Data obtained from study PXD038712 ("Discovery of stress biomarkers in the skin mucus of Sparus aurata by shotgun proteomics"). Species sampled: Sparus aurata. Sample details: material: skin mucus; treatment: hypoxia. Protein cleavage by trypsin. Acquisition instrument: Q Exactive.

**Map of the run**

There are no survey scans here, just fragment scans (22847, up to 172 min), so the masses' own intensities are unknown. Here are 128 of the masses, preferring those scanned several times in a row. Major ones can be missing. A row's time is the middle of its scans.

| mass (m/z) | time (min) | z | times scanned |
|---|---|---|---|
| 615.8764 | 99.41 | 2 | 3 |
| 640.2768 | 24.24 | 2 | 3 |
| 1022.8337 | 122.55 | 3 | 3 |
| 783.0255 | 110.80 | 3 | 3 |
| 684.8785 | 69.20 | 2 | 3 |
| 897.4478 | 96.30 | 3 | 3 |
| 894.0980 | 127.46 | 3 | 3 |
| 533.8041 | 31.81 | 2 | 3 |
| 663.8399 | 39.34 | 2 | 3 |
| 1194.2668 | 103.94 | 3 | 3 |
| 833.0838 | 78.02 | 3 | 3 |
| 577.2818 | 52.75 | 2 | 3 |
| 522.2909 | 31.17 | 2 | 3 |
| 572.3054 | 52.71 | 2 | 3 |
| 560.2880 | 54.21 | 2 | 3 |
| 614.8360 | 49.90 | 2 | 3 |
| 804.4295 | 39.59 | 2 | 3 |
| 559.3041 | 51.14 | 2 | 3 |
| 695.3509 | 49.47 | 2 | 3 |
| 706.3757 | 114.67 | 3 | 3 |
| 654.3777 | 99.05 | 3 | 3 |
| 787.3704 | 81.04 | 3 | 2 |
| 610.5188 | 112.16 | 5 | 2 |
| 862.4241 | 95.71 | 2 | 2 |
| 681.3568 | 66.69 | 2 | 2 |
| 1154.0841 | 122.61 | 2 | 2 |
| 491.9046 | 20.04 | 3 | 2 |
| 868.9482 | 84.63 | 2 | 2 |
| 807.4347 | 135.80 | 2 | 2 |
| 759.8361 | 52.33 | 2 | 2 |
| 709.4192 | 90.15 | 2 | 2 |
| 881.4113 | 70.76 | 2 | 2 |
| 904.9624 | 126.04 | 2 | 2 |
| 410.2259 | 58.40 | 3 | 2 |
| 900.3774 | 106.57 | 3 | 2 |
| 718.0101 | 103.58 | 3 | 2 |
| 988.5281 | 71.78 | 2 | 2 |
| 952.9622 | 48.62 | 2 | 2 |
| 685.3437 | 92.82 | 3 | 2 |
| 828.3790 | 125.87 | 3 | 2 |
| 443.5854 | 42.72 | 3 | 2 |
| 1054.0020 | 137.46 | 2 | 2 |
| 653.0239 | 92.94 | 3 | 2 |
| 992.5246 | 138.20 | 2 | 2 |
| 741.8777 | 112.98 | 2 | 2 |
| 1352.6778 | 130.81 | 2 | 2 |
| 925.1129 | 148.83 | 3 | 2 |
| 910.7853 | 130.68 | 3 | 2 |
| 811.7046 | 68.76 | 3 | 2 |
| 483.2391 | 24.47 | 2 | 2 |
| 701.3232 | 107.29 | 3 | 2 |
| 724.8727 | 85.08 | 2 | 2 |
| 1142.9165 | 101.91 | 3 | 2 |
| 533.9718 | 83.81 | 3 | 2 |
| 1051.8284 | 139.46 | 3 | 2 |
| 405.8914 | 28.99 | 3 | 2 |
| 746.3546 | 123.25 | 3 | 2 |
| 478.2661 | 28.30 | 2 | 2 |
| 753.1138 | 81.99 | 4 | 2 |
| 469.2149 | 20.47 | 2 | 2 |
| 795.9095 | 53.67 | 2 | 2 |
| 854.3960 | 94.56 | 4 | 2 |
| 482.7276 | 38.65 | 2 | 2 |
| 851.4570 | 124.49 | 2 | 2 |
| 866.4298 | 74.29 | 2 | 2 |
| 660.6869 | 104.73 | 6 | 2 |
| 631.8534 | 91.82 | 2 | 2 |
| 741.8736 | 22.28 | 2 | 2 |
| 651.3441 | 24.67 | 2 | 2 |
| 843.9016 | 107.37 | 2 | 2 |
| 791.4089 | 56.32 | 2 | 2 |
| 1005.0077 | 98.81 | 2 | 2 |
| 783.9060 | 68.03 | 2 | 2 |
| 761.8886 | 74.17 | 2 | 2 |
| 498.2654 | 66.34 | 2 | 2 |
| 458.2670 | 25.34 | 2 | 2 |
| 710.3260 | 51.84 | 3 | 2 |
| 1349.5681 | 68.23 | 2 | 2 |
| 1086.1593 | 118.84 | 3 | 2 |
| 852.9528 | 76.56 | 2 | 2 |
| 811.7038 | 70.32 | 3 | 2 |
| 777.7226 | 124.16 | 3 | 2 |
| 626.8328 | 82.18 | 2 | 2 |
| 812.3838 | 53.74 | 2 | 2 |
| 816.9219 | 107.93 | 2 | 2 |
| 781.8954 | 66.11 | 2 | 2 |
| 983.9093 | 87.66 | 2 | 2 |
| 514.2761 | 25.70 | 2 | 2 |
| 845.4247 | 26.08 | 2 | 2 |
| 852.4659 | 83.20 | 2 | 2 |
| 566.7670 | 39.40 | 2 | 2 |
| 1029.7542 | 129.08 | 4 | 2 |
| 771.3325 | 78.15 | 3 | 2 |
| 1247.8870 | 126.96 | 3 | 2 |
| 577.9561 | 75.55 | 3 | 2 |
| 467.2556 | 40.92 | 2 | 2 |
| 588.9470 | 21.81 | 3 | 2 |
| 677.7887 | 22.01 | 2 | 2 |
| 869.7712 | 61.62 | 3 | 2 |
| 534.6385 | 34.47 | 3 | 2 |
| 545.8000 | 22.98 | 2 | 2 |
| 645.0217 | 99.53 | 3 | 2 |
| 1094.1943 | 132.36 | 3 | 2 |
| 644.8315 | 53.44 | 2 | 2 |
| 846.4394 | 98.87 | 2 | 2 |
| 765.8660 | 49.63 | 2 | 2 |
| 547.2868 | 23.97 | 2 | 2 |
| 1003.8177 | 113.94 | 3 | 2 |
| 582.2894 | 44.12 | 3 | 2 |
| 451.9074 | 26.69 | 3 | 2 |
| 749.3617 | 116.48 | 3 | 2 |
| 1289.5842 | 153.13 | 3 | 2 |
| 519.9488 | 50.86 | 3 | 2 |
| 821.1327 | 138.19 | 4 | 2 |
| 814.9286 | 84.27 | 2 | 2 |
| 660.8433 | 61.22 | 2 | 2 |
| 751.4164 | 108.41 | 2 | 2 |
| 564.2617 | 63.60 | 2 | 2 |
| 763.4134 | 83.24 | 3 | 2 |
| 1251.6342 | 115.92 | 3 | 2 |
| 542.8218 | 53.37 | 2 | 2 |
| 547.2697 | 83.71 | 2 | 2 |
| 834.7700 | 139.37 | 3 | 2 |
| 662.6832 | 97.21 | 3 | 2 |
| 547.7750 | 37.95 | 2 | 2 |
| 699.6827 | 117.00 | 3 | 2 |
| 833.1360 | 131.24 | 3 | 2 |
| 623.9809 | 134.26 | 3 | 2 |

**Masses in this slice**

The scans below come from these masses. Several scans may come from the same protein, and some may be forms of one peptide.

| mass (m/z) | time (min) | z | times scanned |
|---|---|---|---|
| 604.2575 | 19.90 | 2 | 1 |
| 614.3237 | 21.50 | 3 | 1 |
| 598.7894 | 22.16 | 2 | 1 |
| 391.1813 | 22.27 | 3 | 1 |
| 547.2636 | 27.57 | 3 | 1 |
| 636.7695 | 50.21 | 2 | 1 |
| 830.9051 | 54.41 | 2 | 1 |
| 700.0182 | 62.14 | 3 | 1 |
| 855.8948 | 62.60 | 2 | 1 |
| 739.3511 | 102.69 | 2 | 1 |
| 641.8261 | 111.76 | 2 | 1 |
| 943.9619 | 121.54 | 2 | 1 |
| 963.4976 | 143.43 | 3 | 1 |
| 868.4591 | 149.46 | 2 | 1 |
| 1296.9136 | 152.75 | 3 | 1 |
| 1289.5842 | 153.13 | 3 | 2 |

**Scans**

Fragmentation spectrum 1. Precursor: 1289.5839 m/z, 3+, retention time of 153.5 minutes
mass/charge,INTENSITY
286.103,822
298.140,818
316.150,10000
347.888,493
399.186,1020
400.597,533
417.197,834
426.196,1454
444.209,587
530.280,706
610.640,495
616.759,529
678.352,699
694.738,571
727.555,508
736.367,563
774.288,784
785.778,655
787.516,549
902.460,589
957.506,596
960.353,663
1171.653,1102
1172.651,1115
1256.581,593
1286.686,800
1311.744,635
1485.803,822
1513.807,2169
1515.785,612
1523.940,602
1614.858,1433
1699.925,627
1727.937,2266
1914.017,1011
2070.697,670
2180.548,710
Match: DSTLIMQLLRDNLTLWTSDSC[Carbamidomethyl]QADGEDSEQQPAE
How sure: 90%
Other possibilities: none close
Peak assignments: 286.103 -> b(3)-H2O, 298.140 -> y(3)-H2O, 316.150 -> y(3), 399.186 -> b(4)-H2O, 417.197 -> b(4), 426.196 -> y(4)-H2O, 444.209 -> y(4), 530.280 -> b(5), 902.460 -> b(8), 957.506 -> b(16)(2+), 1171.653 -> b(10), 1172.651 -> b(10) 13C, 1286.686 -> b(11), 1485.803 -> a(13), 1513.807 -> b(13), 1614.858 -> b(14), 1727.937 -> b(15), 1914.017 -> b(16)

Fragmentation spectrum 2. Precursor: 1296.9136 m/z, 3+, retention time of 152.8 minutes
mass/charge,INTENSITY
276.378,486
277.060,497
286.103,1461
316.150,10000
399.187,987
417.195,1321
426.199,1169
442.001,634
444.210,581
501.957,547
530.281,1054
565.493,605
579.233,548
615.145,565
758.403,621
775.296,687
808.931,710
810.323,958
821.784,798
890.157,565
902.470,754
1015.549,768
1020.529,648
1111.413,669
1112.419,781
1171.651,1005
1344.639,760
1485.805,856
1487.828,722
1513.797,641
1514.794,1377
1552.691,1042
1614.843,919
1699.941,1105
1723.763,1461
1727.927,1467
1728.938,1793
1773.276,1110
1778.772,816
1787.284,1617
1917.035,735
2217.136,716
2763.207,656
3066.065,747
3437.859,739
Match: DSTLIMQLLRDNLTLWTSDSC[Carbamidomethyl]QADGEDSEQQPAE with a sodium ion in place of a proton (+21.982 Da); the site is not settled
How sure: 40%
Other possibilities: none close
Peak assignments: 286.103 -> b(3)-H2O, 316.150 -> y(3), 399.187 -> b(4)-H2O, 417.195 -> b(4), 426.199 -> y(4)-H2O, 444.210 -> y(4), 530.281 -> b(5), 810.323 -> y(7), 902.470 -> b(8), 1015.549 -> b(9), 1111.413 -> y(10), 1112.419 -> y(10) 13C, 1171.651 -> b(10), 1485.805 -> a(13), 1513.797 -> b(13), 1614.843 -> b(14), 1699.941 -> a(15), 1727.927 -> b(15), 1728.938 -> b(15) 13C, 1778.772 -> b(31)-NH3(2+), 1787.284 -> b(31)(2+), 2217.136 -> b(19)

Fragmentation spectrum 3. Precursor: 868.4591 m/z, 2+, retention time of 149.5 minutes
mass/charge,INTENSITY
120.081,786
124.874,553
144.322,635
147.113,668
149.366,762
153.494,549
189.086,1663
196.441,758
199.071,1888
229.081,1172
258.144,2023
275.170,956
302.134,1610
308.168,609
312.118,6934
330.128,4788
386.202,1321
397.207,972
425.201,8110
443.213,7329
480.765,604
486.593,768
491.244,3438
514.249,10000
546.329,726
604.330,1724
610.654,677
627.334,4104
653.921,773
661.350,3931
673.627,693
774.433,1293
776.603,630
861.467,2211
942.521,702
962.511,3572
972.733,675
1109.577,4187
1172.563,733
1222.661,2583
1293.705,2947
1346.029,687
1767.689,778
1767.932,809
Match: [Acetyl]-ADTLALFTSIGLSEQK
How sure: 99%
Other possibilities: none close
Peak assignments: 120.081 -> imm. F, 147.113 -> y(1), 189.086 -> internal-TS, 229.081 -> b(2), 258.144 -> y(2)-NH3, 275.170 -> y(2), 302.134 -> a(3), 312.118 -> b(3)-H2O, 330.128 -> b(3), 386.202 -> y(3)-H2O, 425.201 -> b(4)-H2O, 443.213 -> b(4), 491.244 -> y(4), 514.249 -> b(5), 604.330 -> y(5), 627.334 -> b(6), 661.350 -> y(6), 774.433 -> y(7), 861.467 -> y(8), 962.511 -> y(9), 1109.577 -> y(10), 1222.661 -> y(11), 1293.705 -> y(12)

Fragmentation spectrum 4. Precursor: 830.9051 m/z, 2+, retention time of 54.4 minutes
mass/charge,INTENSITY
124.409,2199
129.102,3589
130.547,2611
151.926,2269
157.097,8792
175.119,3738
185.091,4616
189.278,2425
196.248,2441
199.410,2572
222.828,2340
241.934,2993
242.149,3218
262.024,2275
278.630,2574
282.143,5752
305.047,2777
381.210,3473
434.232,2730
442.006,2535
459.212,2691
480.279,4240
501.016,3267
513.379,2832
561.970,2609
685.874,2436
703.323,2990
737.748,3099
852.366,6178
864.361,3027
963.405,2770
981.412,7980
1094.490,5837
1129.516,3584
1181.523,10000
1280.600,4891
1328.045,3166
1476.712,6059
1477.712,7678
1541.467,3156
Match: SPPVVSLETSDDGTTR
How sure: 99%
Other possibilities: none close
Peak assignments: 157.097 -> a(2), 175.119 -> y(1), 185.091 -> b(2), 282.143 -> b(3), 381.210 -> b(4), 434.232 -> y(4), 480.279 -> b(5), 852.366 -> y(8), 963.405 -> y(9)-H2O, 981.412 -> y(9), 1094.490 -> y(10), 1181.523 -> y(11), 1280.600 -> y(12), 1476.712 -> y(14), 1477.712 -> y(14) 13C

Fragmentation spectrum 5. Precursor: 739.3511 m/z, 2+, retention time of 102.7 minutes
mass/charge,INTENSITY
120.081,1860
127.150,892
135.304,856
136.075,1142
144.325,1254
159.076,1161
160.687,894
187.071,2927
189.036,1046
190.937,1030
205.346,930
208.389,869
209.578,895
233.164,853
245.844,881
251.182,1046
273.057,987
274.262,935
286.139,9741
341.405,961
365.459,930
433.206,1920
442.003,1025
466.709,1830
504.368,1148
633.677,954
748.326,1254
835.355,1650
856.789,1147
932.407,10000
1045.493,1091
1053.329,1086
Match: DAVFIPSGWDNEK
How sure: 99%
Other possibilities: none close
Peak assignments: 120.081 -> imm. F, 159.076 -> a(2), 187.071 -> b(2), 286.139 -> b(3), 433.206 -> b(4), 466.709 -> y(8)(2+), 748.326 -> y(6), 835.355 -> y(7), 932.407 -> y(8), 1045.493 -> y(9)

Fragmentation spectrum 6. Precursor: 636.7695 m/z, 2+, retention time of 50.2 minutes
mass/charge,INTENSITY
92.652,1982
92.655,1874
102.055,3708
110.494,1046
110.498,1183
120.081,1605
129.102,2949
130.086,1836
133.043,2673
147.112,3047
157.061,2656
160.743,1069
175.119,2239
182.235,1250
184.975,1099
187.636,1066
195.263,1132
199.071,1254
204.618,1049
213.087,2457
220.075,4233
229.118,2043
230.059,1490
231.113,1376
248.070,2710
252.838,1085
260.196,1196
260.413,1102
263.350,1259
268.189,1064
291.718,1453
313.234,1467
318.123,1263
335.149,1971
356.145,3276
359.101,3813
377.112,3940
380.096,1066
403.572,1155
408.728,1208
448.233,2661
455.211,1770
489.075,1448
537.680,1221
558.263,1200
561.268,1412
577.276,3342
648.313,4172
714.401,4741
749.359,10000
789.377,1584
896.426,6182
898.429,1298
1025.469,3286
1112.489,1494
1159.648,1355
Match: C[Carbamidomethyl]SEFTAEIC[Carbamidomethyl]R
How sure: 99%
Other possibilities: none close
Peak assignments: 102.055 -> imm. E, 120.081 -> imm. F, 133.043 -> a(1), 175.119 -> y(1), 220.075 -> a(2), 230.059 -> b(2)-H2O, 248.070 -> b(2), 318.123 -> y(2)-NH3, 335.149 -> y(2), 359.101 -> b(3)-H2O, 377.112 -> b(3), 448.233 -> y(3), 577.276 -> y(4), 648.313 -> y(5), 749.359 -> y(6), 896.426 -> y(7), 1025.469 -> y(8)

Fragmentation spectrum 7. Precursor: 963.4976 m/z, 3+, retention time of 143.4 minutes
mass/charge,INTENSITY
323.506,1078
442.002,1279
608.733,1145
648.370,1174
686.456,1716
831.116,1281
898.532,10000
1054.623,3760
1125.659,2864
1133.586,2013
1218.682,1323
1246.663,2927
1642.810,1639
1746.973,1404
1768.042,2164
Match: YLETRVEELLGNC[Carbamidomethyl]GEAGVPDLVSVLR
How sure: 60%
Other possibilities: none close
Peak assignments: 686.456 -> y(6), 898.532 -> y(8), 1054.623 -> y(10), 1125.659 -> y(11), 1133.586 -> b(9), 1246.663 -> b(10), 1642.810 -> y(16)

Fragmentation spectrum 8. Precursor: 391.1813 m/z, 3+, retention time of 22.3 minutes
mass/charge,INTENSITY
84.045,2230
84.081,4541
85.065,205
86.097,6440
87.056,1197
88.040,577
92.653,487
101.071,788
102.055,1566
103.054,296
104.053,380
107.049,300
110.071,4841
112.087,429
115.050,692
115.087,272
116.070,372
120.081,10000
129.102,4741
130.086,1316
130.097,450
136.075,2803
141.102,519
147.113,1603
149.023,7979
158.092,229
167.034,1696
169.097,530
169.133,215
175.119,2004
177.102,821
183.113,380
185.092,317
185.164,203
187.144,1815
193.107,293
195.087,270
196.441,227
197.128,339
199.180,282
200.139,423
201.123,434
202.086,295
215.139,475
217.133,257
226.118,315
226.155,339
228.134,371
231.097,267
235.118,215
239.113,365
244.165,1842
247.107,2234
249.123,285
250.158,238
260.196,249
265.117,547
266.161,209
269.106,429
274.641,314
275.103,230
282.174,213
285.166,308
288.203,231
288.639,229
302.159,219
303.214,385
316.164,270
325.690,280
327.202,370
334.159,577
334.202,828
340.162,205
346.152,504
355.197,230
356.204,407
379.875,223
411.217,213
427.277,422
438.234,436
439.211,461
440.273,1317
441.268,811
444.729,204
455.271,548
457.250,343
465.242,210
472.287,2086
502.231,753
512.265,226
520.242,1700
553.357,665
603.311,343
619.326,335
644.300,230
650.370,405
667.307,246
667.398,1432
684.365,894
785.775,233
Match: HMGLHDYGNK
How sure: 90%
Other possibilities: none close
Peak assignments: 84.081 -> imm. K-NH3, 86.097 -> imm. L/I, 87.056 -> imm. N, 88.040 -> imm. D, 104.053 -> imm. M, 110.071 -> imm. H, 129.102 -> y(1)-H2O, 130.086 -> y(1)-NH3, 136.075 -> imm. Y, 147.113 -> y(1), 269.106 -> b(2), 288.639 -> b(5)(2+), 346.152 -> b(6)(2+), 411.217 -> a(4), 439.211 -> b(4)

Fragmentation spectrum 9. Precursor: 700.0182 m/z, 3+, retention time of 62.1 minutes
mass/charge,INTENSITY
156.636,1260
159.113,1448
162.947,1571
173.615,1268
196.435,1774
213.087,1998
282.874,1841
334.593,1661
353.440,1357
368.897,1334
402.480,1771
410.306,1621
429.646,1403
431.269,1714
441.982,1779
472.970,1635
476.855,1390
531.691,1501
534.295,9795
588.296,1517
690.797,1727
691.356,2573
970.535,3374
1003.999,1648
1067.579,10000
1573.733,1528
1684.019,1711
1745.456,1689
Match: AATGDSLSVNDPPDVLDRQK
How sure: 60%
Other possibilities: none close
Peak assignments: 431.269 -> y(3), 534.295 -> y(9)(2+), 970.535 -> y(8), 1067.579 -> y(9)

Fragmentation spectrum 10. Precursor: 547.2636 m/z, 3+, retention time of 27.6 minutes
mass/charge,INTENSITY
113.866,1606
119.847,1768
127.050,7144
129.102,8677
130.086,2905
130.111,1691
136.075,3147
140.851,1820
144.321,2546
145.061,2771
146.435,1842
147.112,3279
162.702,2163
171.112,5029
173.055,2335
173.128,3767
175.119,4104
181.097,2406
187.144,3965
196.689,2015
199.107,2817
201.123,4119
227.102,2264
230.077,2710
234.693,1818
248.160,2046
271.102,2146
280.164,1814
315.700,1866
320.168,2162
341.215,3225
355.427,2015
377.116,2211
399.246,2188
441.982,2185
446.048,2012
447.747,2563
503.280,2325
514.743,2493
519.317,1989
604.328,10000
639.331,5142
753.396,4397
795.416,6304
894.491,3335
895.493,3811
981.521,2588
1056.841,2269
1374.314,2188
Match: GDGSDNLSVGVHNNVR
How sure: 90%
Other possibilities: none close
Peak assignments: 145.061 -> a(2), 173.055 -> b(2), 175.119 -> y(1), 230.077 -> b(3), 320.168 -> y(5)(2+), 447.747 -> y(8)(2+), 639.331 -> y(5), 795.416 -> y(7), 894.491 -> y(8), 895.493 -> y(8) 13C, 981.521 -> y(9)

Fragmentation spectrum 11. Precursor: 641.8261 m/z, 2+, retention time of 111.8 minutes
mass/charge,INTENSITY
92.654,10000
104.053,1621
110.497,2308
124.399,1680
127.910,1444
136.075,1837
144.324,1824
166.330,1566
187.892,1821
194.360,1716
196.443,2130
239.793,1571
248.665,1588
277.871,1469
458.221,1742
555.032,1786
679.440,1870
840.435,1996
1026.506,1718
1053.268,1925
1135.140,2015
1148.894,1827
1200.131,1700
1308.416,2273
Match: QQALQRDHMR
How sure: 55%
Other possibilities: none close
Peak assignments: 104.053 -> imm. M, 840.435 -> b(7), 1026.506 -> y(8)

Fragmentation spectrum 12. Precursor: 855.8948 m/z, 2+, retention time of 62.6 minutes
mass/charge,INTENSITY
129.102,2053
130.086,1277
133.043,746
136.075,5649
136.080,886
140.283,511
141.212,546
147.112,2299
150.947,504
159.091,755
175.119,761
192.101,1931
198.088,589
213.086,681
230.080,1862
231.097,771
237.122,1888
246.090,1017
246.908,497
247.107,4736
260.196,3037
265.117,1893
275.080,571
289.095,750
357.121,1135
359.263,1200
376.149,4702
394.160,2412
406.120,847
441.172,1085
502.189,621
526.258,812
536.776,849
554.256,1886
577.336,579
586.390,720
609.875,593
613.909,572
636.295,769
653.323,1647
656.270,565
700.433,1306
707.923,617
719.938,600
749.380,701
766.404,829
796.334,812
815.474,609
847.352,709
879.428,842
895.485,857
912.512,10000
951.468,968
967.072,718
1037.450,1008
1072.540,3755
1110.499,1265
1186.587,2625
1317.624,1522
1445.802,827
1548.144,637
Match: YTEMNC[Carbamidomethyl]PDNNLVIK
How sure: 99%
Other possibilities: none close
Peak assignments: 129.102 -> y(1)-H2O, 130.086 -> y(1)-NH3, 133.043 -> imm. C(cam), 136.075 -> imm. Y, 147.112 -> y(1), 213.086 -> internal-PD, 231.097 -> internal-TE, 237.122 -> a(2), 246.090 -> internal-MN, 247.107 -> b(2)-H2O, 260.196 -> y(2), 265.117 -> b(2), 275.080 -> internal-NC[Carbamidomethyl], 359.263 -> y(3), 376.149 -> b(3)-H2O, 394.160 -> b(3), 406.120 -> internal-MNC[Carbamidomethyl], 441.172 -> internal-PDNN, 536.776 -> y(9)(2+), 554.256 -> internal-PDNNL, 586.390 -> y(5), 653.323 -> internal-PDNNLV, 700.433 -> y(6), 895.485 -> y(8)-NH3, 912.512 -> y(8), 1072.540 -> y(9), 1186.587 -> y(10), 1317.624 -> y(11)

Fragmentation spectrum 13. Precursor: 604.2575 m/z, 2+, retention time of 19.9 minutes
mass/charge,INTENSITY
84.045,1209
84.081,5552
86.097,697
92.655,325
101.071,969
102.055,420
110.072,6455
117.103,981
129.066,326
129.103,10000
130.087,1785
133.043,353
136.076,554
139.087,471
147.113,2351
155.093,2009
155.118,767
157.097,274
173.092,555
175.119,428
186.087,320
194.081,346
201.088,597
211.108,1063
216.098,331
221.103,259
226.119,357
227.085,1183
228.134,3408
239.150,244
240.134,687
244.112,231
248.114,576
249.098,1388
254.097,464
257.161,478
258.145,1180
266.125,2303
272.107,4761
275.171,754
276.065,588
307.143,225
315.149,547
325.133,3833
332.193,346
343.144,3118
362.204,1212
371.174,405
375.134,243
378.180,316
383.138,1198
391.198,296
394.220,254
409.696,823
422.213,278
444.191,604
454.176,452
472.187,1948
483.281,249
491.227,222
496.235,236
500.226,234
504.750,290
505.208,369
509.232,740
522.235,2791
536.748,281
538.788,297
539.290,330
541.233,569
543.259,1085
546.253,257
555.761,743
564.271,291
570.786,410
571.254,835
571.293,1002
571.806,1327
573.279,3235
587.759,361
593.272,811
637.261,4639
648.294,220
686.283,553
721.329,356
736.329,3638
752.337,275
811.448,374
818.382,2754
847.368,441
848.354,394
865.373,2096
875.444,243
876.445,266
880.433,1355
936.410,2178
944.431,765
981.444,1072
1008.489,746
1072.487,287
Match: C[Pyro-carbamidomethyl]KAEVDC[Carbamidomethyl]SQK
How sure: 75%
Other possibilities: none close
Peak assignments: 84.045 -> imm. E-H2O, 84.081 -> imm. K-NH3, 101.071 -> imm. Q, 102.055 -> imm. E, 129.103 -> y(1)-H2O, 130.087 -> y(1)-NH3, 133.043 -> imm. C(cam), 147.113 -> y(1), 244.112 -> a(2), 254.097 -> b(2)-H2O, 257.161 -> y(2)-H2O, 258.145 -> y(2)-NH3, 272.107 -> b(2), 275.171 -> y(2), 315.149 -> a(3), 325.133 -> b(3)-H2O, 343.144 -> b(3), 362.204 -> y(3), 375.134 -> internal-VDC[Carbamidomethyl], 444.191 -> a(4), 454.176 -> b(4)-H2O, 472.187 -> b(4), 505.208 -> y(4)-NH3, 522.235 -> y(4), 543.259 -> a(5), 571.254 -> b(5), 637.261 -> y(5), 686.283 -> b(6), 736.329 -> y(6), 847.368 -> y(7)-H2O, 865.373 -> y(7), 936.410 -> y(8)

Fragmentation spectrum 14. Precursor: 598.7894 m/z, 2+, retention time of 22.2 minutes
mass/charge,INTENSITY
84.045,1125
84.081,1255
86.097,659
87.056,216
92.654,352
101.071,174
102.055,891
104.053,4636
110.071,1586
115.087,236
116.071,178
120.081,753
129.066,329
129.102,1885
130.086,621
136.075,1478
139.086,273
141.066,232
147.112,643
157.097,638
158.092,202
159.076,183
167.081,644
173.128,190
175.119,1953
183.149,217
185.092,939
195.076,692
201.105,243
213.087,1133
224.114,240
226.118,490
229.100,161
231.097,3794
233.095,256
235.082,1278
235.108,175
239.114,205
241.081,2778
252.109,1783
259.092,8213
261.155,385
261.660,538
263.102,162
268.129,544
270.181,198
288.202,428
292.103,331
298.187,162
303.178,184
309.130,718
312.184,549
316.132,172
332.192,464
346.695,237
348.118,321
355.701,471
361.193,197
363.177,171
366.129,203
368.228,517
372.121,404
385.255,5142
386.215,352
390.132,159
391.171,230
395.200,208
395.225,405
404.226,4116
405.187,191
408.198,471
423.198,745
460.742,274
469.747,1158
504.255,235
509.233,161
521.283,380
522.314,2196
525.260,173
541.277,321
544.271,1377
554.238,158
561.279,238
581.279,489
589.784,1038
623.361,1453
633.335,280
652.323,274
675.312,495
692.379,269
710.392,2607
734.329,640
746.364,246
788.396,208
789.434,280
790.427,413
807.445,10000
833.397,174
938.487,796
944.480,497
Match: EEMPSTHPIR
How sure: 99%
Other possibilities: none close
Peak assignments: 84.045 -> imm. E-H2O, 86.097 -> imm. L/I, 102.055 -> a(1), 104.053 -> imm. M, 110.071 -> imm. H, 157.097 -> internal-PS-CO, 158.092 -> y(1)-NH3, 167.081 -> internal-PS-H2O, 175.119 -> y(1), 185.092 -> internal-PS, 201.105 -> internal-MP-CO, 229.100 -> internal-MP, 231.097 -> a(2), 239.114 -> internal-TH, 241.081 -> b(2)-H2O, 259.092 -> b(2), 288.202 -> y(2), 303.178 -> y(5)-H2O(2+), 312.184 -> y(5)(2+), 316.132 -> internal-MPS, 346.695 -> y(6)-H2O(2+), 355.701 -> y(6)(2+), 368.228 -> y(3)-NH3, 372.121 -> b(3)-H2O, 385.255 -> y(3), 390.132 -> b(3), 395.225 -> y(7)-H2O(2+), 404.226 -> y(7)(2+), 423.198 -> internal-PSTH, 460.742 -> y(8)-H2O(2+), 469.747 -> y(8)(2+), 522.314 -> y(4), 525.260 -> y(9)-H2O(2+), 589.784 -> precursor-H2O(2+), 623.361 -> y(5), 633.335 -> internal-PSTHPI, 692.379 -> y(6)-H2O, 710.392 -> y(6), 789.434 -> y(7)-H2O, 790.427 -> y(7)-NH3, 807.445 -> y(7), 938.487 -> y(8)

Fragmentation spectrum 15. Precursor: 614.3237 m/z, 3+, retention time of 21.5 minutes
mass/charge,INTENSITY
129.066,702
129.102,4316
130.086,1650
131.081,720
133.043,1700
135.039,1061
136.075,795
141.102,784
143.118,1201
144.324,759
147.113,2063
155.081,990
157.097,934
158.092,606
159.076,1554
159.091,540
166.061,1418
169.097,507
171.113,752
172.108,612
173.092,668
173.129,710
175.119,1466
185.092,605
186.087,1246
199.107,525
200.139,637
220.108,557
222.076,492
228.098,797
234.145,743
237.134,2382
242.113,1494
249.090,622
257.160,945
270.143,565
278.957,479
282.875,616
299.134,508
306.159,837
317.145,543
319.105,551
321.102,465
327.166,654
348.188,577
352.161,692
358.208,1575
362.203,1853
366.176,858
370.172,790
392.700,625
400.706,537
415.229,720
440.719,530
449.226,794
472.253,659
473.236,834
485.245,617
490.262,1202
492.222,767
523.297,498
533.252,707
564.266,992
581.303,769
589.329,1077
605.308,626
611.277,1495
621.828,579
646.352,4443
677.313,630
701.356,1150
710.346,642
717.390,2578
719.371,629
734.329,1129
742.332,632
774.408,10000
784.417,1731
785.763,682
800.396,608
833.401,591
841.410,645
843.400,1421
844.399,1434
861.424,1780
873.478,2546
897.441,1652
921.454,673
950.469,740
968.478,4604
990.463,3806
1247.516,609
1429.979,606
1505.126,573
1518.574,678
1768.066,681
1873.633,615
Match: KTGAPGSPGSGAVGAGVQGSAK
How sure: 99%
Other possibilities: none close
Peak assignments: 129.102 -> y(1)-H2O, 130.086 -> y(1)-NH3, 147.113 -> y(1), 173.092 -> y(4)-NH3(2+), 186.087 -> internal-GAG, 200.139 -> y(2)-H2O, 242.113 -> internal-PGS, 270.143 -> b(3)-NH3, 299.134 -> internal-GSPG, 327.166 -> internal-TGAP, 358.208 -> b(4), 362.203 -> y(4), 370.172 -> internal-PGSGA, 449.226 -> b(11)(2+), 472.253 -> y(5)-H2O, 473.236 -> y(5)-NH3, 490.262 -> y(5), 581.303 -> b(7)-H2O, 589.329 -> y(6), 621.828 -> y(15)(2+), 646.352 -> y(7), 717.390 -> y(8), 774.408 -> y(9), 873.478 -> y(10), 897.441 -> b(11), 950.469 -> b(12)-H2O, 968.478 -> b(12)

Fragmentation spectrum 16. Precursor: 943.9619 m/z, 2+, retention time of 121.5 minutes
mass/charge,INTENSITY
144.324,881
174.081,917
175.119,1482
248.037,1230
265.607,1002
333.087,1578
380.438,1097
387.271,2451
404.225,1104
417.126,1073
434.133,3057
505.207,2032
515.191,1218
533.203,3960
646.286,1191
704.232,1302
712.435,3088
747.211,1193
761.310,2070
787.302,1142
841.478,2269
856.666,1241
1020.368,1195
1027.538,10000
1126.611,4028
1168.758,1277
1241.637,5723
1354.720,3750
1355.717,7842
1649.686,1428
Match: TGC[Carbamidomethyl]DVIDVGEEPLDVLR
How sure: 99%
Other possibilities: none close
Peak assignments: 175.119 -> y(1), 333.087 -> internal-GC[Carbamidomethyl]D, 387.271 -> y(3), 434.133 -> b(4), 505.207 -> a(5), 515.191 -> b(5)-H2O, 533.203 -> b(5), 646.286 -> b(6), 712.435 -> y(6), 761.310 -> b(7), 841.478 -> y(7), 1027.538 -> y(9), 1126.611 -> y(10), 1241.637 -> y(11), 1354.720 -> y(12)

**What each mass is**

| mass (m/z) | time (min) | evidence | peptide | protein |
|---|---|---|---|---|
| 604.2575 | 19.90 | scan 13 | C[Pyro-carbamidomethyl]KAEVDC[Carbamidomethyl]SQK (uncertain) | ywhaz, if the peptide is right |
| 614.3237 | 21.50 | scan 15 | KTGAPGSPGSGAVGAGVQGSAK | DYNC1LI2 |
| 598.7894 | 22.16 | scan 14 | EEMPSTHPIR | ywhaz |
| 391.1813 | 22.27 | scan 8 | HMGLHDYGNK | IDH3A |
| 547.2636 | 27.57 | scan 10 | GDGSDNLSVGVHNNVR | a variant or close relative of Si:ch211-210b2.2 (A0A671TIB5) |
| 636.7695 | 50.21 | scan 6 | C[Carbamidomethyl]SEFTAEIC[Carbamidomethyl]R | IDH3A |
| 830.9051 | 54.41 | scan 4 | SPPVVSLETSDDGTTR | CTNND1 |
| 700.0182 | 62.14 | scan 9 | AATGDSLSVNDPPDVLDRQK (uncertain) | ILF3, if the peptide is right |
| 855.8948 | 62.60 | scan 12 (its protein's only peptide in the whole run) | YTEMNC[Carbamidomethyl]PDNNLVIK | Serine protease (A0A671UG54) (rests on one peptide) |
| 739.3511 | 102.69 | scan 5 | DAVFIPSGWDNEK | DYNC1LI2 |
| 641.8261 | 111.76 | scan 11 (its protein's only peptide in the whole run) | QQALQRDHMR (uncertain) | MPRIP, if the peptide is right (rests on one peptide) |
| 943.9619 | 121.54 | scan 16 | TGC[Carbamidomethyl]DVIDVGEEPLDVLR | CMAS |
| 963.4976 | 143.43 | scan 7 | YLETRVEELLGNC[Carbamidomethyl]GEAGVPDLVSVLR (uncertain) | ppm1bb, if the peptide is right |
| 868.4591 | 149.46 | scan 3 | [Acetyl]-ADTLALFTSIGLSEQK | QARS1 |
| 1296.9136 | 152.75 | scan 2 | DSTLIMQLLRDNLTLWTSDSC[Carbamidomethyl]QADGEDSEQQPAE plus a sodium ion in place of a proton (+21.982 Da), site not determined (only a guess) | ywhaz, if the peptide is right |
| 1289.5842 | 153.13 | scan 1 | DSTLIMQLLRDNLTLWTSDSC[Carbamidomethyl]QADGEDSEQQPAE | ywhaz |

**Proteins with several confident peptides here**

- Scans 1 and 14: 2 peptides of 14-3-3 domain-containing protein (ywhaz, A0A671TNW1). These scans cover residues 159-168 and 214-247 of its 247 residues. Scans 2 and 13 may belong here too.
- Scans 5 and 15: 2 peptides of Dynein light intermediate chain (DYNC1LI2, A0A671TMC1). These scans cover residues 297-309 and 417-438 of its 494 residues.
- Scans 6 and 8: 2 peptides of Isocitrate dehydrogenase [NAD] subunit, mitochondrial (IDH3A, A0A671UN86). These scans cover residues 325-334 and 359-368 of its 374 residues.